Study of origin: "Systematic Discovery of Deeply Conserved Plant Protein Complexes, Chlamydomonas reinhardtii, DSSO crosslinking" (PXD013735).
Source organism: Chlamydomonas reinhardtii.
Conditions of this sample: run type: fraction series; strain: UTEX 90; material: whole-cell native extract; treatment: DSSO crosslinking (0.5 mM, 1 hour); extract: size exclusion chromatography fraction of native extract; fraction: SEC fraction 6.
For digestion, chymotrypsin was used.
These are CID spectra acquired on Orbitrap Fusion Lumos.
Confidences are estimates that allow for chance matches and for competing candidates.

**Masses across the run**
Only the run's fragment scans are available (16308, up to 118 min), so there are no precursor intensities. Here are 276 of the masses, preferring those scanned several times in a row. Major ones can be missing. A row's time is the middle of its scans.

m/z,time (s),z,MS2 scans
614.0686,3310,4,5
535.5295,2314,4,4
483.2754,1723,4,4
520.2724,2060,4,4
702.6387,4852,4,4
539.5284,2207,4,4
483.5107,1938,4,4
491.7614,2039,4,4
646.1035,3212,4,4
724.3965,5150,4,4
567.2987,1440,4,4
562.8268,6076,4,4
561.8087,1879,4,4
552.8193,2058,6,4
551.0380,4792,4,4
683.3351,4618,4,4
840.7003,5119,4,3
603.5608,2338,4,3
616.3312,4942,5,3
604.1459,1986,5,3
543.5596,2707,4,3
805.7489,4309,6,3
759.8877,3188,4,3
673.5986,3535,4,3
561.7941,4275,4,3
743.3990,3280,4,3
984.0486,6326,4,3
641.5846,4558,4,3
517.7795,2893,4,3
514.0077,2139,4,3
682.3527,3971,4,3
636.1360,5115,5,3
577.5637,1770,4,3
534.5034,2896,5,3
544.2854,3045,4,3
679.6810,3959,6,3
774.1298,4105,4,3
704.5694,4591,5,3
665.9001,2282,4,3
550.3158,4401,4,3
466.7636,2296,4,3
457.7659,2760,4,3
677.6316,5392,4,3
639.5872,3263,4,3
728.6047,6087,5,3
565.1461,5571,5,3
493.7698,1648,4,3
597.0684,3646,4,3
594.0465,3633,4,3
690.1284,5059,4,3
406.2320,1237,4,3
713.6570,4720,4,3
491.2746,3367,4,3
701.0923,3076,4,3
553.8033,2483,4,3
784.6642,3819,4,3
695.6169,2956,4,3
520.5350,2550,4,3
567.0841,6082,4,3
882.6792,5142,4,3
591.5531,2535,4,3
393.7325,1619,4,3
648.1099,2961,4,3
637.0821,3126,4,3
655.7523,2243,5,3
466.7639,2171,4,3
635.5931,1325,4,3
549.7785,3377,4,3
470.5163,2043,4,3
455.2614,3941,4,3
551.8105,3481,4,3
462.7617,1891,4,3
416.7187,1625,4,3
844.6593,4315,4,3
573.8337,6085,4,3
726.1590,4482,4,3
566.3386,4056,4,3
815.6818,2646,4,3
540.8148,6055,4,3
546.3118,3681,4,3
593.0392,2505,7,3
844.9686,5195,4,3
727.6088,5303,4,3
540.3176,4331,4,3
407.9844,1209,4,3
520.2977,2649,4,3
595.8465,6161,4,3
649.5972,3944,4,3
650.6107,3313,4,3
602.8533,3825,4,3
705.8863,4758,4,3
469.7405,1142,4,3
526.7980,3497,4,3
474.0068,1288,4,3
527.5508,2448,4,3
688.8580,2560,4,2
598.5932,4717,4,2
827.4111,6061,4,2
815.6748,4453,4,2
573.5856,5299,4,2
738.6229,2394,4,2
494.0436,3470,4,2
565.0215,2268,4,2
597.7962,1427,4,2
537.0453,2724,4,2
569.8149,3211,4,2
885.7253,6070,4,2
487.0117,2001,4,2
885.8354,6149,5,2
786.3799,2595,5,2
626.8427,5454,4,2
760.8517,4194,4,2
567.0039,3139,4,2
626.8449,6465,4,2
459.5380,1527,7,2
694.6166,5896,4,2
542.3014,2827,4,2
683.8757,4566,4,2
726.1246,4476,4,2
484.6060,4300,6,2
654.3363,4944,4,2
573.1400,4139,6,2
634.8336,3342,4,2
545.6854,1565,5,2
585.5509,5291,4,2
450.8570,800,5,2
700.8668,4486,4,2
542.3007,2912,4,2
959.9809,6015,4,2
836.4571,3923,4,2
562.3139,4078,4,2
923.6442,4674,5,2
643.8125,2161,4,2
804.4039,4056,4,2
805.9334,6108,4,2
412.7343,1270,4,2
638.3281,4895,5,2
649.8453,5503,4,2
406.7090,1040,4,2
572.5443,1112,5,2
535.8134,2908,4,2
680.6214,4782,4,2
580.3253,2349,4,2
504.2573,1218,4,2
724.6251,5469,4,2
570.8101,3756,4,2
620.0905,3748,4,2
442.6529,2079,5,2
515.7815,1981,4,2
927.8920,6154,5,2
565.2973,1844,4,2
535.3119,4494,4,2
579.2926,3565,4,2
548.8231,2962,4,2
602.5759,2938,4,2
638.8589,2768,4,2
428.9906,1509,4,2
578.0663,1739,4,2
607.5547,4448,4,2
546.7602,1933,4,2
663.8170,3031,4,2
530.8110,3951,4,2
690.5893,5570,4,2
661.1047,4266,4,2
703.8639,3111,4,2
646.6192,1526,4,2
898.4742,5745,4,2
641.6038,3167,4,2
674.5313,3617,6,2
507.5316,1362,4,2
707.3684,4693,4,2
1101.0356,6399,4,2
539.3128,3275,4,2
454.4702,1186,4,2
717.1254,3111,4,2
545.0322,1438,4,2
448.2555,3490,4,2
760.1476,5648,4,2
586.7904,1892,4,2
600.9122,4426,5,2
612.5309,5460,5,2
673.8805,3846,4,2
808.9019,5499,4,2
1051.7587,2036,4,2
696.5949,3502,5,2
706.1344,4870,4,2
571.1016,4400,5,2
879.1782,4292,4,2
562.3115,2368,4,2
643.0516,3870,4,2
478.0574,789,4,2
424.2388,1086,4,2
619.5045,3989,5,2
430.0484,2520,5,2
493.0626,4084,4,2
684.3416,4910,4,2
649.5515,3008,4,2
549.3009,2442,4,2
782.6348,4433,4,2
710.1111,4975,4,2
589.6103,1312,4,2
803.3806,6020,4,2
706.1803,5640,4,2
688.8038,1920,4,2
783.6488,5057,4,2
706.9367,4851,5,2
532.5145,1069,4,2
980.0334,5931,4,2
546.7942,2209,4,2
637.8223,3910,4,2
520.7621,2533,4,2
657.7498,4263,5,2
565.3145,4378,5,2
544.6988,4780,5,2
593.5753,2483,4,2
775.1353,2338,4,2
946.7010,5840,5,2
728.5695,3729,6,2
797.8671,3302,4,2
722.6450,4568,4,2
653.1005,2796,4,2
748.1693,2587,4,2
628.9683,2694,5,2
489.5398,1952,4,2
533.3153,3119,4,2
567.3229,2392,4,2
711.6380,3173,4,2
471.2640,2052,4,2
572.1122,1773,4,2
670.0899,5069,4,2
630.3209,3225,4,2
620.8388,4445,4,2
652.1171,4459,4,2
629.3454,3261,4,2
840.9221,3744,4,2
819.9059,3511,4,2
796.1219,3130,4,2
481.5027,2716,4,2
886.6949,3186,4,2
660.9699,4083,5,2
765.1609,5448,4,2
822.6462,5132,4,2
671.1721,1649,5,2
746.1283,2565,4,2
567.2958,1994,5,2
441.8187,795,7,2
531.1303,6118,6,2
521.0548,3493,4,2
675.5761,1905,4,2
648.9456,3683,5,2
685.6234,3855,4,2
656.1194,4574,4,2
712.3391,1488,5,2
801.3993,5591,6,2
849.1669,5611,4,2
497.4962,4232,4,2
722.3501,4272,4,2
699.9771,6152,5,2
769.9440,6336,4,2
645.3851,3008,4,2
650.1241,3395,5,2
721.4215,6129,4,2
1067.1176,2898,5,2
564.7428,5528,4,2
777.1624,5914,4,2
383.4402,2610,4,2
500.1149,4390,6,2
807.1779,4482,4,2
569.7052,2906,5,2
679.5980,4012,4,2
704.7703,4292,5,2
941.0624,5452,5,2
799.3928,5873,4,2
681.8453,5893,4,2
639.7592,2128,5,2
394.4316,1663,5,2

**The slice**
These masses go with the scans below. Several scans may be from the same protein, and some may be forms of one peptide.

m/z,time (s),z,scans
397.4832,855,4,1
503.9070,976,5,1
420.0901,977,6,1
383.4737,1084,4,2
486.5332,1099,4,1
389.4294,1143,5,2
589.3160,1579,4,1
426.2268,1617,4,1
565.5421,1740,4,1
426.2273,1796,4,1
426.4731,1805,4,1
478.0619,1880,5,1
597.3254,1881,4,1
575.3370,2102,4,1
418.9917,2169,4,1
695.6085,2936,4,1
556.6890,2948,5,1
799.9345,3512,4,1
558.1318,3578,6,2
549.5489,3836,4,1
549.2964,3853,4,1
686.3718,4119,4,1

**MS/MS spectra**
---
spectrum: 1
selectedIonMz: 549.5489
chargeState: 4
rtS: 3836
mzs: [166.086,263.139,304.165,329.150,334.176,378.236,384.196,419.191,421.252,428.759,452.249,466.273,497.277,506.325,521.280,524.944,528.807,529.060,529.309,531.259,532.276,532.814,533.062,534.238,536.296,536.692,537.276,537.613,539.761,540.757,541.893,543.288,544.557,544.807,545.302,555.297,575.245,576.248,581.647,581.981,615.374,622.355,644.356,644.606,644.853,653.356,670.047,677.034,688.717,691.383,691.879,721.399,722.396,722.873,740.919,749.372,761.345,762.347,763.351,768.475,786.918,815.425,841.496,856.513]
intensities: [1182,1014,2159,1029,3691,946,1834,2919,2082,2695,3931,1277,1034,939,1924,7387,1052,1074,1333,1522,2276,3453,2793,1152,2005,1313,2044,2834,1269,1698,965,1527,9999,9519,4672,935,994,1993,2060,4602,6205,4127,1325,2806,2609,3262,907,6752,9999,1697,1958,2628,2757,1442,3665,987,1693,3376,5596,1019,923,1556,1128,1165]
Annotated peaks:
y_1 +F	166.086
y_4 +SKA	452.249
y_6 +GI	622.355
b_13++	722.396
b_14++ +E	786.918
b_14+++	524.944
b_15++ +G	815.425
b_16+++ +I	581.647
b_18+++ +SK	653.356
b_19+++ +A	677.034
b_16+++ isotope	581.981
Match: VM(+15.99)RKGPLVVFANDEGISKAF selected as M+1 (0.70); alternatively another sequence or form (0.30)
Source protein: Large ribosomal subunit protein uL4 C-terminal domain-containing protein (CHLRE_09g397697v5, A8J0I0), if the peptide is right

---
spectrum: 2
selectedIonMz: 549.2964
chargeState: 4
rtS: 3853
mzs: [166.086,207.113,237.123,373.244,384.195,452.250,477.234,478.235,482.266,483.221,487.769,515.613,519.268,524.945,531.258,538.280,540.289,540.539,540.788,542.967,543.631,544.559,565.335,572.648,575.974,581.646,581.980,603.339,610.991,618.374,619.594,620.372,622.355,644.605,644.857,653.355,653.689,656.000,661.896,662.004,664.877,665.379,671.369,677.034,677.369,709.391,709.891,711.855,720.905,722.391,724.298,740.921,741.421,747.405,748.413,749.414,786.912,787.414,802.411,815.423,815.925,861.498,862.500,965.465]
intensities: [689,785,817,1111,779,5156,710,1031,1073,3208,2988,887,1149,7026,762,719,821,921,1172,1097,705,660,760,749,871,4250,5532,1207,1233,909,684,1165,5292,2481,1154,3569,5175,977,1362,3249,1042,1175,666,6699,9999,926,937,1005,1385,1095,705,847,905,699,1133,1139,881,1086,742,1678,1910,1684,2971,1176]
Annotated peaks:
y_1 +F	166.086
y_2 +A	237.123
y_4 +SK	452.250
y_5 +I	565.335
y_6 +G	622.355
y_18++++	487.769
b_12++	664.877
b_13++ +D	722.391
b_14++ +E	786.912
b_14+++	524.945
b_15++ +G	815.423
b_16+++ +I	581.646
b_18+++ +SK	653.355
b_19+++ +A	677.034
b_16+++ isotope	581.980
b_18+++ isotope	653.689
b_12++ isotope	665.379
b_19+++ isotope	677.369
b_14++ isotope	787.414
b_15++ isotope	815.925
Match: VM(+15.99)RKGPLVVFANDEGISKAF (0.90)
Source protein: Large ribosomal subunit protein uL4 C-terminal domain-containing protein (CHLRE_09g397697v5, A8J0I0)

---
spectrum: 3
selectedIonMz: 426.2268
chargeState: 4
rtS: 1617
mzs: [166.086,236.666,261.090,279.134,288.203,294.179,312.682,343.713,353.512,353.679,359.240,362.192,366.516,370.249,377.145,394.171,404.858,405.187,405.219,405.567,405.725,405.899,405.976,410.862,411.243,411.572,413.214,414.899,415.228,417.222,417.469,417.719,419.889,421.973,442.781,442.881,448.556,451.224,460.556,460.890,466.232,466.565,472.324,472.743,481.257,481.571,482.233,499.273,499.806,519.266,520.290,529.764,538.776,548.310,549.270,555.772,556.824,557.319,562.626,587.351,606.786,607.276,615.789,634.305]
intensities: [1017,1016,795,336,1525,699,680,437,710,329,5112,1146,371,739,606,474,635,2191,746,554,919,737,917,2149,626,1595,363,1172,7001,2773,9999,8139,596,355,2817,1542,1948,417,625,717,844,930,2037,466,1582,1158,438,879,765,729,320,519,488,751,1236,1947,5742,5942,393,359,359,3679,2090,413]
Annotated peaks:
y_2 +RL	288.203
y_3 +A	359.240
y_4 +L	472.324
y_4++	236.666
y_5 +D	587.351
y_5++	294.179
y_8++ +ANG	415.228
b_8++	472.743
b_9++ +N	529.764
b_9+++	353.512
b_11++ +GD	615.789
b_11+++	410.862
b_12+++ +L	448.556
b_10-H2O++	549.270
b_11-H2O++	606.786
b_11-NH3++	607.276
precursor-NH3++++	421.973
Match: KLPRAC(+57.02)M(+15.99)ANGDLARL (0.99)
Source protein: Large ribosomal subunit protein uL4 C-terminal domain-containing protein (CHLRE_09g397697v5, A8J0I0)

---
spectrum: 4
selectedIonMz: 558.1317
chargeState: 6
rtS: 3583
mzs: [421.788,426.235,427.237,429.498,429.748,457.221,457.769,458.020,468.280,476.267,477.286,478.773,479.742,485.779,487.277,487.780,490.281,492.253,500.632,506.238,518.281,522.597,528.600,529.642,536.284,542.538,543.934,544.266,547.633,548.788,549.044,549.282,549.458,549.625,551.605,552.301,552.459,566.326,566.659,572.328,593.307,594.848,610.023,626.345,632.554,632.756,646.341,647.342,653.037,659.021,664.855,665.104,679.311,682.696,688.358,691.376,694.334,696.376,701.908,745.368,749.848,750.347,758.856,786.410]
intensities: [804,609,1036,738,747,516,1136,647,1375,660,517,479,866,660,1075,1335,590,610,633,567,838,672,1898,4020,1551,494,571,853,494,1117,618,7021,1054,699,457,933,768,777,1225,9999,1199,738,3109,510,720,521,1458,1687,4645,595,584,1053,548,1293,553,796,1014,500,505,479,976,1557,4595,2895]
Annotated peaks:
y_15+++	500.632
y_16+++ +S	529.642
y_17+++ +Q	572.328
y_18+++ +I	610.023
y_19+++ +E	653.037
y_20+++ +D	691.376
b_9++	479.742
b_10++ +I	536.284
b_11++ +N	593.307
b_13++ +SD	694.334
b_14++ +E	758.856
b_14-H2O++	749.848
b_14-NH3++	750.347
Match: M(+15.99)ANGDLARLINSDEIQSAVRPAKSAGPKHAPL (0.80); alternatively another sequence or form (0.20)
Source protein: Large ribosomal subunit protein uL4 C-terminal domain-containing protein (CHLRE_09g397697v5, A8J0I0), if the peptide is right

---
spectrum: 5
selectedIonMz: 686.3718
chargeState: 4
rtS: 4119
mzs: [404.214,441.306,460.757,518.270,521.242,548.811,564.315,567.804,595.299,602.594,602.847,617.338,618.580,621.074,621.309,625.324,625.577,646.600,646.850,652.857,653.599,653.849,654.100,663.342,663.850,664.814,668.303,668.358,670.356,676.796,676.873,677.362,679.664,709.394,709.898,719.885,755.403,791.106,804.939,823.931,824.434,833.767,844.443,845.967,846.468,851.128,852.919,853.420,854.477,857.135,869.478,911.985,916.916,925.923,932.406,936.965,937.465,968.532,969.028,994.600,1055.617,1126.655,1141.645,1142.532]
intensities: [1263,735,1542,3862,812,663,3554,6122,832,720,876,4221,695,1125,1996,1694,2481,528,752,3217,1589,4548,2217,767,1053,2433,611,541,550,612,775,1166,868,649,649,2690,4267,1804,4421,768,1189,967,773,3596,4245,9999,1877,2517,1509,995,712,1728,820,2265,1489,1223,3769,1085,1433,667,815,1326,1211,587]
Annotated peaks:
y_11++	548.811
y_13++ +ND	663.342
y_14++ +I	719.885
y_15++ +A	755.403
y_16++ +V	804.939
y_17++ +V	854.477
y_18++ +D	911.985
y_19++ +L	968.532
b_7++	404.214
b_8++ +L	460.757
b_9++ +D	518.270
b_10++ +V	567.804
b_11++ +V	617.338
b_12++ +A	652.857
b_13++ +I	709.394
b_15++ +ND	823.931
y_17-NH3++	845.967
y_13++ isotope	663.850
b_13++ isotope	709.898
b_15++ isotope	824.434
y_17-NH3++ isotope	846.468
y_19++ isotope	969.028
Match: HGRQNTLLDVVAINDSGGVKQASHLL (0.90)
Source protein: Glyceraldehyde-3-phosphate dehydrogenase A, chloroplastic (GAPA, P50362)

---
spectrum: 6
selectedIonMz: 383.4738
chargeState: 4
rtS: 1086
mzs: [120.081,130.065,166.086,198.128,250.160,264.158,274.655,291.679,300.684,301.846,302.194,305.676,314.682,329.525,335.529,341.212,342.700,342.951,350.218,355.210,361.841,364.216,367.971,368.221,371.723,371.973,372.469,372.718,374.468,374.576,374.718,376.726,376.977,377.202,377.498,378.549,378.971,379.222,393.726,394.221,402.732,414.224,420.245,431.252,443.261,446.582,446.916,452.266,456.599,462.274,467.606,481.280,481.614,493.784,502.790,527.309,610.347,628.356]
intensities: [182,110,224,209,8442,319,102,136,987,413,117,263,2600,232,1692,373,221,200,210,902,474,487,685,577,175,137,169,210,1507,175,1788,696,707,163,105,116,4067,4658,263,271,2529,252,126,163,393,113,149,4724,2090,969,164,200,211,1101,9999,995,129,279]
Annotated peaks:
y_4	420.245
y_5++ +Q	274.655
y_7++ +QK	402.732
y_8++ +V	452.266
y_8+++	301.846
y_9++ +T	502.790
y_9+++	335.529
b_3 +ARW	414.224
b_4 +I	527.309
b_4++	264.158
b_5 +T	628.356
b_5++	314.682
b_6++ +V	364.216
b_12+++	481.280
y_7-H2O++	393.726
y_7-NH3++	394.221
y_8-H2O++	443.261
y_9-H2O++	493.784
b_5-H2O	610.347
b_5-H2O++	305.676
b_6-H2O++	355.210
precursor-H2O++++	378.971
precursor-NH3++++	379.222
b_12+++ isotope	481.614
Match: ARWITVQKQTKTA (0.99)
Source protein: Large ribosomal subunit protein uL4 C-terminal domain-containing protein (CHLRE_09g397697v5, A8J0I0)

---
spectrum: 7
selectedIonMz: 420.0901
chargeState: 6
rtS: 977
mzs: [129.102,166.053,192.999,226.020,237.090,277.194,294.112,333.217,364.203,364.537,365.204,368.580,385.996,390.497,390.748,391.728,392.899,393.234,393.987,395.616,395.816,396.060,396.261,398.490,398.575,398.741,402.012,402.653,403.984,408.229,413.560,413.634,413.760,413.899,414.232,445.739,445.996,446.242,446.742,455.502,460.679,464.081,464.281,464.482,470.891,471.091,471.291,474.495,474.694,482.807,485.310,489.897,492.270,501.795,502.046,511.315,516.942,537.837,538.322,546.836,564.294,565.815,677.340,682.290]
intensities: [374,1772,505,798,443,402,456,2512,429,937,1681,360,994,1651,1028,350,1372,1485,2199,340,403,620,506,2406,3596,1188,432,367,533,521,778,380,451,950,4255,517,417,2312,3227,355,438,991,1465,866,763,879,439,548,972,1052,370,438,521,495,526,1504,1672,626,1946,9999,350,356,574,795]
Annotated peaks:
y_7++	396.261
y_10+++ +KAI	368.580
y_14+++	511.315
b_8++	413.760
b_9++ +T	464.281
Match: AKIAKGEKTGGQKDKAIKAIGKKF (0.60); alternatively another sequence or form (0.40)
Source protein: Large ribosomal subunit protein uL4 C-terminal domain-containing protein (CHLRE_09g397697v5, A8J0I0), if the peptide is right

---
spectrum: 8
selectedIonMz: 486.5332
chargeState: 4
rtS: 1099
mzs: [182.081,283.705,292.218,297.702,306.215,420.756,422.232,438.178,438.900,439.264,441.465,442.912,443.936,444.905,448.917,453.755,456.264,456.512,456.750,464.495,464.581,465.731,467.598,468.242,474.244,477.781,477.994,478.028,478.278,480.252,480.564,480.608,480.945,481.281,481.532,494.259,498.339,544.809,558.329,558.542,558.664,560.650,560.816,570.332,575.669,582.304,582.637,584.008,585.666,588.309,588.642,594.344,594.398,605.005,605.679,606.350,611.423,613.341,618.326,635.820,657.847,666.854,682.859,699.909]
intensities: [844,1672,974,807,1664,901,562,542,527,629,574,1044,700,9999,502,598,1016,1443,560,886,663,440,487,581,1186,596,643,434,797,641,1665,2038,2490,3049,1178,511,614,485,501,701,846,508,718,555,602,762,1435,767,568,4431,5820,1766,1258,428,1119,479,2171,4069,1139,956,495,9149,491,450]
Annotated peaks:
y_10++	560.816
y_11++ +D	618.326
y_12++ +P	666.854
y_12+++	444.905
y_17+++	605.679
b_5	498.339
b_6 +L	611.423
b_6++	306.215
b_16+++	575.669
y_12-H2O++	657.847
b_6-NH3	594.398
b_6-NH3++	297.702
Match: KKIGALPDVEKSKDSKSL (0.90)
Source protein: Large ribosomal subunit protein uL4 C-terminal domain-containing protein (CHLRE_09g397697v5, A8J0I0)

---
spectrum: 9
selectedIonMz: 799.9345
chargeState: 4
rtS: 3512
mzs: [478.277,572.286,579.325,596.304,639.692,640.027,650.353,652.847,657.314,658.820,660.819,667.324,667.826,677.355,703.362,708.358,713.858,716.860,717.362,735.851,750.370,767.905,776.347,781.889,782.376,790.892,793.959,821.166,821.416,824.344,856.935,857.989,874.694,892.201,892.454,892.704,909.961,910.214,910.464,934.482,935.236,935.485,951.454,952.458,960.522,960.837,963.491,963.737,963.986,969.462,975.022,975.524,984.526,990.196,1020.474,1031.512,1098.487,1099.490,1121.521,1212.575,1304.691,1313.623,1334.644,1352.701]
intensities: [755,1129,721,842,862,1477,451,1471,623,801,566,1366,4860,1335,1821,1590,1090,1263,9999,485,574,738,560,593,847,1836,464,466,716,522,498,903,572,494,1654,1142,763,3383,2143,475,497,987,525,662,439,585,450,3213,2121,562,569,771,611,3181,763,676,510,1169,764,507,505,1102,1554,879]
Annotated peaks:
y_16++	793.959
y_17++ +Q	857.989
b_18++	934.482
b_29+++	990.196
Match: ANGDLARLINSDEIQSAVRPAKSAGPKHAPL (0.60); alternatively another sequence or form (0.40)
Source protein: Large ribosomal subunit protein uL4 C-terminal domain-containing protein (CHLRE_09g397697v5, A8J0I0), if the peptide is right

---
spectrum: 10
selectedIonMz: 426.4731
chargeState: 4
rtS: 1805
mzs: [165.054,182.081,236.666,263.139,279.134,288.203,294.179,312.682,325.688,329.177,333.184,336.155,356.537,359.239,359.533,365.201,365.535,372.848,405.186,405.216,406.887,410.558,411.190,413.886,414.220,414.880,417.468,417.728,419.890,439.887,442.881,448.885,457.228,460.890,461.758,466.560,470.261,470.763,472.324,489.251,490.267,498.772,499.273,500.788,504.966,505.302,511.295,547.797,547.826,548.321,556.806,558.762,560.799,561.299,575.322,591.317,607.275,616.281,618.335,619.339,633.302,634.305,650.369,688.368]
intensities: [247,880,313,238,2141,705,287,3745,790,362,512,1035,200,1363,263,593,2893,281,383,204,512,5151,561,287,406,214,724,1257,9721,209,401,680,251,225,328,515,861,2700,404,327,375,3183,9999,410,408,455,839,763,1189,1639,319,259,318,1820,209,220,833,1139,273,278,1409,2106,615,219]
Annotated peaks: no assignments
Match: unassigned

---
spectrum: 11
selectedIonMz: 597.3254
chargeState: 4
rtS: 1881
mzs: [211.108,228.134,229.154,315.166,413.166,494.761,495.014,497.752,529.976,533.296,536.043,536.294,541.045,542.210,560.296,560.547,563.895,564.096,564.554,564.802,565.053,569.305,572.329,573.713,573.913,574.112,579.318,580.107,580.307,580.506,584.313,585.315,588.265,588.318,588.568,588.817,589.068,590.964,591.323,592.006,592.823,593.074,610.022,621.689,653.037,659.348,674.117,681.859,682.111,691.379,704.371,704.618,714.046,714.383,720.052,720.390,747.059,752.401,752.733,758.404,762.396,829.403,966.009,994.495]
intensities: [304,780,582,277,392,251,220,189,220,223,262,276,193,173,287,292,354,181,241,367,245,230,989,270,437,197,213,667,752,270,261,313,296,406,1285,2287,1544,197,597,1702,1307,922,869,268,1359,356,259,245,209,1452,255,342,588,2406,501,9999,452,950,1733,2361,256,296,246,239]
Annotated peaks:
y_2 +PL	229.154
y_17+++	572.329
y_18+++ +I	610.022
y_19+++ +E	653.037
y_20+++ +D	691.379
y_21+++ +S	720.390
y_22+++ +N	758.404
b_2 +IN	228.134
b_3 +S	315.166
b_21+++	720.052
b_22+++ +P	752.401
b_2-NH3	211.108
b_4-NH3	413.166
b_5-NH3	542.210
precursor-H2O++++	592.823
precursor-NH3++++	593.074
b_22+++ isotope	752.733
Match: INSDEIQSAVRPAKSAGPKHAPL (0.90)
Source protein: Large ribosomal subunit protein uL4 C-terminal domain-containing protein (CHLRE_09g397697v5, A8J0I0)

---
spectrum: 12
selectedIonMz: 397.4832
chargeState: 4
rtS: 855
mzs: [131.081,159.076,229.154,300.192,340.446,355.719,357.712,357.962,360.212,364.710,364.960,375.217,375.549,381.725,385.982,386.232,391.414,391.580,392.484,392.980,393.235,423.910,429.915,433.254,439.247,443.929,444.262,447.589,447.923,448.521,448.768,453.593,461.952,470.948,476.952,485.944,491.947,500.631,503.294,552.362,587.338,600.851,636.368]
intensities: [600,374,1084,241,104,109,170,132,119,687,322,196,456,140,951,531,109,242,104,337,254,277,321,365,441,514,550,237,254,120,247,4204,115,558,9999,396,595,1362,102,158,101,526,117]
Compared with scan 11, the neutral mass is about 799.37 Da lighter. Recurring here: that scan's y_2. Shifted by that mass, divided by the ion's charge: scan 11's b_21+++ to 453.593 (b_14+++ here), b_22+++ to 485.944 (b_15+++ here).
Annotated peaks:
y_2 +PL	229.154
y_3 +A	300.192
y_7++	360.212
y_9++ +SA	439.247
y_10++ +K	503.294
y_12++ +PA	587.338
y_13+++ +R	443.929
y_14+++ +V	476.952
y_15+++ +A	500.631
b_2 +SA	159.076
b_7++	355.719
b_13+++	429.915
b_14+++ +A	453.593
b_15+++ +P	485.944
a_2	131.081
precursor-H2O++++	392.980
y_13+++ isotope	444.262
Match: SAVRPAKSAGPKHAPL (0.99)
Source protein: Large ribosomal subunit protein uL4 C-terminal domain-containing protein (CHLRE_09g397697v5, A8J0I0)

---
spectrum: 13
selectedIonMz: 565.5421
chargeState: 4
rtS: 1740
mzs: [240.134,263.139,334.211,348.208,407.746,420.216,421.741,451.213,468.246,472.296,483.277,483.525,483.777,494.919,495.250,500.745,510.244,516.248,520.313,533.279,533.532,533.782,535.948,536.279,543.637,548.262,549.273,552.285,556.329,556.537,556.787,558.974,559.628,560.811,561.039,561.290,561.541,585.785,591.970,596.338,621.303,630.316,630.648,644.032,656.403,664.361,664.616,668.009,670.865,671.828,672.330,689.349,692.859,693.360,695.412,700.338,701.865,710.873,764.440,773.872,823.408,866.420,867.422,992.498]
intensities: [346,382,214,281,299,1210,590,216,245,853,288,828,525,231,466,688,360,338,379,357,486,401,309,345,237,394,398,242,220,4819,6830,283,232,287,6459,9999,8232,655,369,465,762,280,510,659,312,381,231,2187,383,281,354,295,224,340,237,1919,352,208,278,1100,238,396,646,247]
Annotated peaks:
y_7++	420.216
y_10++ +TTE	585.785
y_11++ +A	621.303
y_12++ +T	671.828
y_13++ +G	700.338
y_14++ +F	773.872
y_14+++	516.248
y_15++ +V	823.408
y_15+++	549.273
y_16+++ +K	591.970
y_17+++ +D	630.316
y_18+++ +L	668.009
y_19++++ +K	533.279
b_13++	710.873
b_19+++	693.360
y_18-H2O++	992.498
b_2-H2O	240.134
b_4-H2O	468.246
b_5-H2O	596.338
b_6-H2O	695.412
b_6-H2O++	348.208
b_7-H2O++	421.741
b_13-H2O++	701.865
precursor-H2O++++	561.039
precursor-NH3++++	561.290
y_19++++ isotope	533.532
y_19++++ 2nd isotope	533.782
precursor-NH3++++ isotope	561.541
y_17+++ isotope	630.648
y_12++ isotope	672.330
Match: EKLDKVFGTATTESEQKKGY (0.99)
Source protein: Large ribosomal subunit protein uL4 C-terminal domain-containing protein (CHLRE_09g397697v5, A8J0I0)

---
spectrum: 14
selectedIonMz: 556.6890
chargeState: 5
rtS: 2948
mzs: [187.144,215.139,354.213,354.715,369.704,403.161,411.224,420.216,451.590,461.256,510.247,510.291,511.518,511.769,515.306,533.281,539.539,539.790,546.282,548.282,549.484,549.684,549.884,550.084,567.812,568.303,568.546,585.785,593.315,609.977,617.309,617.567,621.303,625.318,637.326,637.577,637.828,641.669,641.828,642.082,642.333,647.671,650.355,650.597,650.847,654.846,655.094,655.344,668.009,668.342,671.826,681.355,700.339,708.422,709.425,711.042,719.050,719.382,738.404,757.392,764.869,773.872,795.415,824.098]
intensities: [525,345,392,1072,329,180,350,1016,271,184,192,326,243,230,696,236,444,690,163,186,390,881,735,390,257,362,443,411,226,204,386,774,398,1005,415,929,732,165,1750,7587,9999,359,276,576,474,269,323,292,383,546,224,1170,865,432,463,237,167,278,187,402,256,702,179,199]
Relative to scan 13, this peptide measures about 520.27 Da heavier. Recurring here: that scan's y_7++, y_10++, y_11++, y_12++, y_13++, y_14++ and y_18+++.
Annotated peaks:
y_7++	420.216
y_10++ +TTE	585.785
y_11++ +A	621.303
y_12++ +T	671.826
y_13++ +G	700.339
y_14++ +F	773.872
y_18+++	668.009
b_10++	567.812
b_18+++	647.671
y_14-H2O++	764.869
y_18+++ isotope	668.342
Match: SKSAFEKLDKVFGTATTESEQKKGY (0.90)
Source protein: Large ribosomal subunit protein uL4 C-terminal domain-containing protein (CHLRE_09g397697v5, A8J0I0)

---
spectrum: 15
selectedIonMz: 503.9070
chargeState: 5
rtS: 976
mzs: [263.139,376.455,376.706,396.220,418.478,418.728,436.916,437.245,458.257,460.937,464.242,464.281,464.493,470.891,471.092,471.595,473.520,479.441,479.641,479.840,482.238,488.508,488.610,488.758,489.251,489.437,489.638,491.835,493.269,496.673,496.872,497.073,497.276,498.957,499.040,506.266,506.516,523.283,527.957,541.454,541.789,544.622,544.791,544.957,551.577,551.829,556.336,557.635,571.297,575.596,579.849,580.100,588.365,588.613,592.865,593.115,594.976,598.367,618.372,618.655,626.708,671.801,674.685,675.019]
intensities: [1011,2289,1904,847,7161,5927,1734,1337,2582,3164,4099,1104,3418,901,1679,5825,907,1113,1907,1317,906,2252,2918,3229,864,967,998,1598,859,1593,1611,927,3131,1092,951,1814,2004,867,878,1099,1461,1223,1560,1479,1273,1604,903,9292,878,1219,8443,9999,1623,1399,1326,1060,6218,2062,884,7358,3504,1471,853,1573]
Annotated peaks:
b_9++	464.281
b_14+++	471.595
b_18+++	618.372
Match: AKIAKGEKTGGQKDKAIKAIGKKF (0.60); alternatively another sequence or form (0.40)
Source protein: Large ribosomal subunit protein uL4 C-terminal domain-containing protein (CHLRE_09g397697v5, A8J0I0), if the peptide is right

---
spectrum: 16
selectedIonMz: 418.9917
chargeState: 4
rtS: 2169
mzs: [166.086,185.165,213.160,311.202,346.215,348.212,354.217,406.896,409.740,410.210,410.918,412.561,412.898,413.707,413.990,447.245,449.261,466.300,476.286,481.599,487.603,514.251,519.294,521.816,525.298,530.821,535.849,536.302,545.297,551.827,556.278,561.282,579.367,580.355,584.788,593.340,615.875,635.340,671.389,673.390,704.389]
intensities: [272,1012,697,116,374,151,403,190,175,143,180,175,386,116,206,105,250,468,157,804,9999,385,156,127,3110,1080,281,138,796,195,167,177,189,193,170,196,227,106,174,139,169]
Annotated peaks:
y_9++	466.300
y_9+++	311.202
y_10++ +E	530.821
y_10+++	354.217
y_11++ +V	580.355
y_12++ +A	615.875
y_12+++	410.918
y_13++ +D	673.390
y_13+++	449.261
y_14+++ +D	487.603
y_15+++ +L	525.298
b_2 +VL	213.160
b_5 +DDA	514.251
y_10-H2O++	521.816
a_2	185.165
Match: VLDDAVEGVKKTSKAL (0.90)
Source protein: Large ribosomal subunit protein uL4 C-terminal domain-containing protein (CHLRE_09g397697v5, A8J0I0)

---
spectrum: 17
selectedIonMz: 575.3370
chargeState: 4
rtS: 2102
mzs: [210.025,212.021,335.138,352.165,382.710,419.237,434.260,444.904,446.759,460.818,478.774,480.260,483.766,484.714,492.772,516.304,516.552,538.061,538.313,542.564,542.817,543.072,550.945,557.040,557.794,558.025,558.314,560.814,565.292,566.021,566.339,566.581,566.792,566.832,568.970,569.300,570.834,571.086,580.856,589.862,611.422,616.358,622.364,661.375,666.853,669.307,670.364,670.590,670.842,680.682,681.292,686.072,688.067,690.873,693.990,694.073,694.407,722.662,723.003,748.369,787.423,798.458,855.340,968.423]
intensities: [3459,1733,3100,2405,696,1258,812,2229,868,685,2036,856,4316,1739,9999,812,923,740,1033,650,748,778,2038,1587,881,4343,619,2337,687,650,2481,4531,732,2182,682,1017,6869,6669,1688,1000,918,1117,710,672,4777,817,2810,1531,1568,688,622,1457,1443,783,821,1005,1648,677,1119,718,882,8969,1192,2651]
Against scan 8, this peptide measures about 355.22 Da heavier. Shared peaks include that scan's y_10++, y_12++ and y_12+++. Shifted by that mass, divided by the ion's charge: that scan's b_16+++ to 694.073 (b_19+++ here).
Annotated peaks:
y_4	434.260
y_7++ +SKD	382.710
y_8++ +K	446.759
y_10++ +VE	560.814
y_12++ +PD	666.853
y_12+++	444.904
y_15++ +GAL	787.423
y_19+++	686.072
b_11++	589.862
b_17+++	622.364
b_19+++ +SK	694.073
b_11-H2O++	580.856
precursor-H2O++++	570.834
precursor-NH3++++	571.086
b_19+++ isotope	694.407
Match: EILKKIGALPDVEKSKDSKSL (0.90)
Source protein: Large ribosomal subunit protein uL4 C-terminal domain-containing protein (CHLRE_09g397697v5, A8J0I0)

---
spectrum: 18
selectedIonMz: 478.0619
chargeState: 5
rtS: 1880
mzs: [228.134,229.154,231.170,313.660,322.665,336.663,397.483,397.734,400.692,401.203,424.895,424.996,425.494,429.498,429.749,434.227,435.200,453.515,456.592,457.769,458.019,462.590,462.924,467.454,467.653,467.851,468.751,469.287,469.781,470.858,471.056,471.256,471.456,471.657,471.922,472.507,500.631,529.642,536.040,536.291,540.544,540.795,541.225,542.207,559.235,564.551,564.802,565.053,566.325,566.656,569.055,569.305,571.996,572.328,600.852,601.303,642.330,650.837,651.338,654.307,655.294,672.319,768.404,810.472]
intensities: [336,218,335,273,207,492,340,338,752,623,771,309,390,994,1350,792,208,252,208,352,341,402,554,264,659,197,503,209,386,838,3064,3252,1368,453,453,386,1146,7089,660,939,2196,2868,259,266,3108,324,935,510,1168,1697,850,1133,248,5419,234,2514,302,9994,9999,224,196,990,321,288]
The same neutral mass as scan 11, in a different charge state and at about the same time. Shared peaks include that scan's b_2, y_2 and y_17+++.
Annotated peaks:
y_2 +PL	229.154
y_15+++	500.631
y_16+++ +S	529.642
y_17+++ +Q	572.328
b_2 +IN	228.134
b_5 +SDE	559.235
b_6 +I	672.319
b_5-H2O	541.225
b_5-NH3	542.207
b_6-H2O	654.307
b_6-NH3	655.294
Match: INSDEIQSAVRPAKSAGPKHAPL (0.90)
Source protein: Large ribosomal subunit protein uL4 C-terminal domain-containing protein (CHLRE_09g397697v5, A8J0I0)

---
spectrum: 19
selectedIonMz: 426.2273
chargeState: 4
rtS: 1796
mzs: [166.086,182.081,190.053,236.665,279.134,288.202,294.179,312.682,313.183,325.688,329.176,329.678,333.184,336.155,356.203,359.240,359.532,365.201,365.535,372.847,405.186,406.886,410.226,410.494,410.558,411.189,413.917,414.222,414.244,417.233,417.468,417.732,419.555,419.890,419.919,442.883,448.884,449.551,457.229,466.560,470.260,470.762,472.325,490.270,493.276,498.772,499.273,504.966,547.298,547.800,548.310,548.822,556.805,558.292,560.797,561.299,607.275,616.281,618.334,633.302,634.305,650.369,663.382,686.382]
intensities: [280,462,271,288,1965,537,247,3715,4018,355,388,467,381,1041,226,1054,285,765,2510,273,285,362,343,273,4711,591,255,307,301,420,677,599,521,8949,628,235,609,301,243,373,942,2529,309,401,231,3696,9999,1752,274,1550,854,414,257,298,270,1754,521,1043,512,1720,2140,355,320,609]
Same precursor as scan 3, but 3 min later. Recurring here: that scan's y_2, y_3, y_4, y_4++ and y_5++.
Annotated peaks:
y_2 +RL	288.202
y_3 +A	359.240
y_4 +L	472.325
y_4++	236.665
y_5++ +D	294.179
b_11-NH3++	607.275
precursor-CH4SO++++	410.226
Match: KLPRAC(+57.02)M(+15.99)ANGDLARL (0.90)
Source protein: Large ribosomal subunit protein uL4 C-terminal domain-containing protein (CHLRE_09g397697v5, A8J0I0)

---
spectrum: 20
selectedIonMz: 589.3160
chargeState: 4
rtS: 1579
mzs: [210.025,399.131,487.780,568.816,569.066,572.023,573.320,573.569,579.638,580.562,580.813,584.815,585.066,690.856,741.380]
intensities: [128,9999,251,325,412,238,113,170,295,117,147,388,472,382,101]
Annotated peaks:
y_12++	690.856
y_13++ +T	741.380
b_9++	487.780
precursor-CH4SO++++	573.320
precursor-H2O++++	584.815
precursor-NH3++++	585.066
precursor-CH4SO++++ isotope	573.569
Match: NVRVLPGHTPGQVVEHM(+15.99)QRAL (0.60); alternatively another sequence or form (0.40)
Source protein: Peptidase M20 dimerisation domain-containing protein (CHLRE_12g508500v5, A8IKB4), if the peptide is right

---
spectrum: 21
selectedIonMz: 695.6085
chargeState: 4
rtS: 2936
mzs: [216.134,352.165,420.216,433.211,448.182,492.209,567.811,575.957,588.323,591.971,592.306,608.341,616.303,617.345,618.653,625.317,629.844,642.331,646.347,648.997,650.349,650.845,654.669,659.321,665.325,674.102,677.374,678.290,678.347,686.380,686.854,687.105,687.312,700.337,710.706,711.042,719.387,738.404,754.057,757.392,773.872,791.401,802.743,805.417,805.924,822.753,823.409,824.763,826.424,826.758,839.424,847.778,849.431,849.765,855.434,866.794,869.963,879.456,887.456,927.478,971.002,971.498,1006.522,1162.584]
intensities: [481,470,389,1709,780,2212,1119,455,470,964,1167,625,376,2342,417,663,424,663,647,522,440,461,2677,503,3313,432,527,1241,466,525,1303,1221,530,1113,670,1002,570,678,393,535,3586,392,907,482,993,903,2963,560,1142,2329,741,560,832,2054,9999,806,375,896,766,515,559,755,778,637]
Same neutral mass as scan 14, at another charge and at about the same time. Shared peaks include scan 14's b_10++, y_7++, y_13++ and y_14++.
Annotated peaks:
y_7	839.424
y_7++	420.216
y_13++	700.337
y_14++ +F	773.872
y_15++ +V	823.409
y_16++ +K	887.456
y_16+++	591.971
y_19+++ +KLD	710.706
y_21+++ +FE	802.743
y_22+++ +A	826.424
y_23+++ +S	855.434
b_2 +SK	216.134
b_9	1006.522
b_10++ +K	567.811
b_11++ +V	617.345
b_13++ +FG	719.387
b_18++	971.002
b_23+++	847.778
b_11-H2O++	608.341
y_16+++ isotope	592.306
y_19+++ isotope	711.042
y_22+++ isotope	826.758
b_18++ isotope	971.498
Match: SKSAFEKLDKVFGTATTESEQKKGY (0.99)
Source protein: Large ribosomal subunit protein uL4 C-terminal domain-containing protein (CHLRE_09g397697v5, A8J0I0)

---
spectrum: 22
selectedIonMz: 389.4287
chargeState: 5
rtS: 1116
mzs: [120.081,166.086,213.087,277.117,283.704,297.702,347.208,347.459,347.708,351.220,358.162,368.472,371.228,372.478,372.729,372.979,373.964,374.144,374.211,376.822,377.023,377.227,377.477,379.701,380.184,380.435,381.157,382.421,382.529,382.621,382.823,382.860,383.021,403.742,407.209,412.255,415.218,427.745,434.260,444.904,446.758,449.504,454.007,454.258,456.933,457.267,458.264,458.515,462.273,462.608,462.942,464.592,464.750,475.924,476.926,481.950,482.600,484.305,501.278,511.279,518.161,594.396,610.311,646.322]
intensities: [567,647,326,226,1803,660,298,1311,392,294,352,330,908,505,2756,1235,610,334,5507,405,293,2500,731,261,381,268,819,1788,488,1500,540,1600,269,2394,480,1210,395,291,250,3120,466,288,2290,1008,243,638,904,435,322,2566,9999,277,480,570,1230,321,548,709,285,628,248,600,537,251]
Relative to scan 17, the neutral mass is about 355.21 Da lighter. Recurring here: scan 17's y_4, y_8++ and y_12+++. Moved by the same mass, divided by the ion's charge: that scan's b_11++ to 412.255 (b_8++ here).
Annotated peaks:
y_4	434.260
y_8++	446.758
y_9++ +E	511.279
y_10+++ +V	374.211
y_12+++ +PD	444.904
y_13+++ +L	482.600
b_8++	412.255
b_6-NH3	594.396
b_6-NH3++	297.702
b_8-NH3++	403.742
Match: KKIGALPDVEKSKDSKSL (0.90)
Source protein: Large ribosomal subunit protein uL4 C-terminal domain-containing protein (CHLRE_09g397697v5, A8J0I0)

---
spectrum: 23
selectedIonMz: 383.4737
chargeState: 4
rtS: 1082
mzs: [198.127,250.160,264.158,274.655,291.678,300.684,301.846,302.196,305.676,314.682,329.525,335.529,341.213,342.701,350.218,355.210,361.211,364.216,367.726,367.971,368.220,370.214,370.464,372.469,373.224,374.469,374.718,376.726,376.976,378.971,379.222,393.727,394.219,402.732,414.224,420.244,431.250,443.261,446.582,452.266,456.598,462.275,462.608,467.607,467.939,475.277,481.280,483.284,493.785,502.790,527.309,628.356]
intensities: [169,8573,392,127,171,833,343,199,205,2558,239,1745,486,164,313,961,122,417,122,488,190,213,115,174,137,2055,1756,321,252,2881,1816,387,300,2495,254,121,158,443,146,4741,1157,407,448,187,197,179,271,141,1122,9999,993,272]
The same precursor as scan 6 and at about the same time. Shared peaks include that scan's b_12+++, y_4, y_5++, y_7++, y_8++, y_8+++, y_9++ and y_9+++.
Annotated peaks:
y_4	420.244
y_5++ +Q	274.655
y_7++ +QK	402.732
y_8++ +V	452.266
y_8+++	301.846
y_9++ +T	502.790
y_9+++	335.529
y_10+++ +I	373.224
b_3 +ARW	414.224
b_4 +I	527.309
b_4++	264.158
b_5 +T	628.356
b_5++	314.682
b_6++ +V	364.216
b_12+++	481.280
y_7-H2O++	393.727
y_7-NH3++	394.219
y_8-H2O++	443.261
y_9-H2O++	493.785
b_5-H2O++	305.676
b_6-H2O++	355.210
b_8-H2O++	483.284
precursor-H2O++++	378.971
precursor-NH3++++	379.222
Match: ARWITVQKQTKTA (0.99)
Source protein: Large ribosomal subunit protein uL4 C-terminal domain-containing protein (CHLRE_09g397697v5, A8J0I0)

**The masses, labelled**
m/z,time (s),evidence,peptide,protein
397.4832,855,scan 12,SAVRPAKSAGPKHAPL,Large ribosomal subunit protein uL4 C-terminal domain-containing protein (A8J0I0)
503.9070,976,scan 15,AKIAKGEKTGGQKDKAIKAIGKKF (uncertain),"Large ribosomal subunit protein uL4 C-terminal domain-containing protein (A8J0I0), if the peptide is right"
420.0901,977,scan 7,AKIAKGEKTGGQKDKAIKAIGKKF (uncertain),"Large ribosomal subunit protein uL4 C-terminal domain-containing protein (A8J0I0), if the peptide is right"
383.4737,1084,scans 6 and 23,ARWITVQKQTKTA,Large ribosomal subunit protein uL4 C-terminal domain-containing protein (A8J0I0)
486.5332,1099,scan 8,KKIGALPDVEKSKDSKSL,Large ribosomal subunit protein uL4 C-terminal domain-containing protein (A8J0I0)
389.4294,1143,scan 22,KKIGALPDVEKSKDSKSL,Large ribosomal subunit protein uL4 C-terminal domain-containing protein (A8J0I0)
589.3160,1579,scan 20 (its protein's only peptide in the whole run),NVRVLPGHTPGQVVEHM(+15.99)QRAL (uncertain),"Peptidase M20 dimerisation domain-containing protein (A8IKB4), if the peptide is right (rests on one peptide)"
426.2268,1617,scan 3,KLPRAC(+57.02)M(+15.99)ANGDLARL,Large ribosomal subunit protein uL4 C-terminal domain-containing protein (A8J0I0)
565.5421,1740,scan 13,EKLDKVFGTATTESEQKKGY,Large ribosomal subunit protein uL4 C-terminal domain-containing protein (A8J0I0)
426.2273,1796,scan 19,KLPRAC(+57.02)M(+15.99)ANGDLARL,Large ribosomal subunit protein uL4 C-terminal domain-containing protein (A8J0I0)
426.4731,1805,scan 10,unassigned,-
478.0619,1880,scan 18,INSDEIQSAVRPAKSAGPKHAPL,Large ribosomal subunit protein uL4 C-terminal domain-containing protein (A8J0I0)
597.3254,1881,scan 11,INSDEIQSAVRPAKSAGPKHAPL,Large ribosomal subunit protein uL4 C-terminal domain-containing protein (A8J0I0)
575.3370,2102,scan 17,EILKKIGALPDVEKSKDSKSL,Large ribosomal subunit protein uL4 C-terminal domain-containing protein (A8J0I0)
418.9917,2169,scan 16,VLDDAVEGVKKTSKAL,Large ribosomal subunit protein uL4 C-terminal domain-containing protein (A8J0I0)
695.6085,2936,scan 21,SKSAFEKLDKVFGTATTESEQKKGY,Large ribosomal subunit protein uL4 C-terminal domain-containing protein (A8J0I0)
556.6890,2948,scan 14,SKSAFEKLDKVFGTATTESEQKKGY,Large ribosomal subunit protein uL4 C-terminal domain-containing protein (A8J0I0)
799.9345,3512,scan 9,ANGDLARLINSDEIQSAVRPAKSAGPKHAPL (uncertain),"Large ribosomal subunit protein uL4 C-terminal domain-containing protein (A8J0I0), if the peptide is right"
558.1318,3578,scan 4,M(+15.99)ANGDLARLINSDEIQSAVRPAKSAGPKHAPL (uncertain),"Large ribosomal subunit protein uL4 C-terminal domain-containing protein (A8J0I0), if the peptide is right"
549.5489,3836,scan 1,VM(+15.99)RKGPLVVFANDEGISKAF selected as M+1 (uncertain),"Large ribosomal subunit protein uL4 C-terminal domain-containing protein (A8J0I0), if the peptide is right"
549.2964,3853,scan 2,VM(+15.99)RKGPLVVFANDEGISKAF,Large ribosomal subunit protein uL4 C-terminal domain-containing protein (A8J0I0)
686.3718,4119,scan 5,HGRQNTLLDVVAINDSGGVKQASHLL,GAPA

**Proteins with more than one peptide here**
- Scans 2, 3, 6, 8, 11, 12, 13, 14, 16, 17, 18, 19, 21, 22 and 23: 10 peptides of Large ribosomal subunit protein uL4 C-terminal domain-containing protein (CHLRE_09g397697v5, A8J0I0). These scans cover residues 153-189, 202-221, 253-315 and 398-410 of its 410 residues. Scans 1, 4, 7, 9 and 15 may belong here too.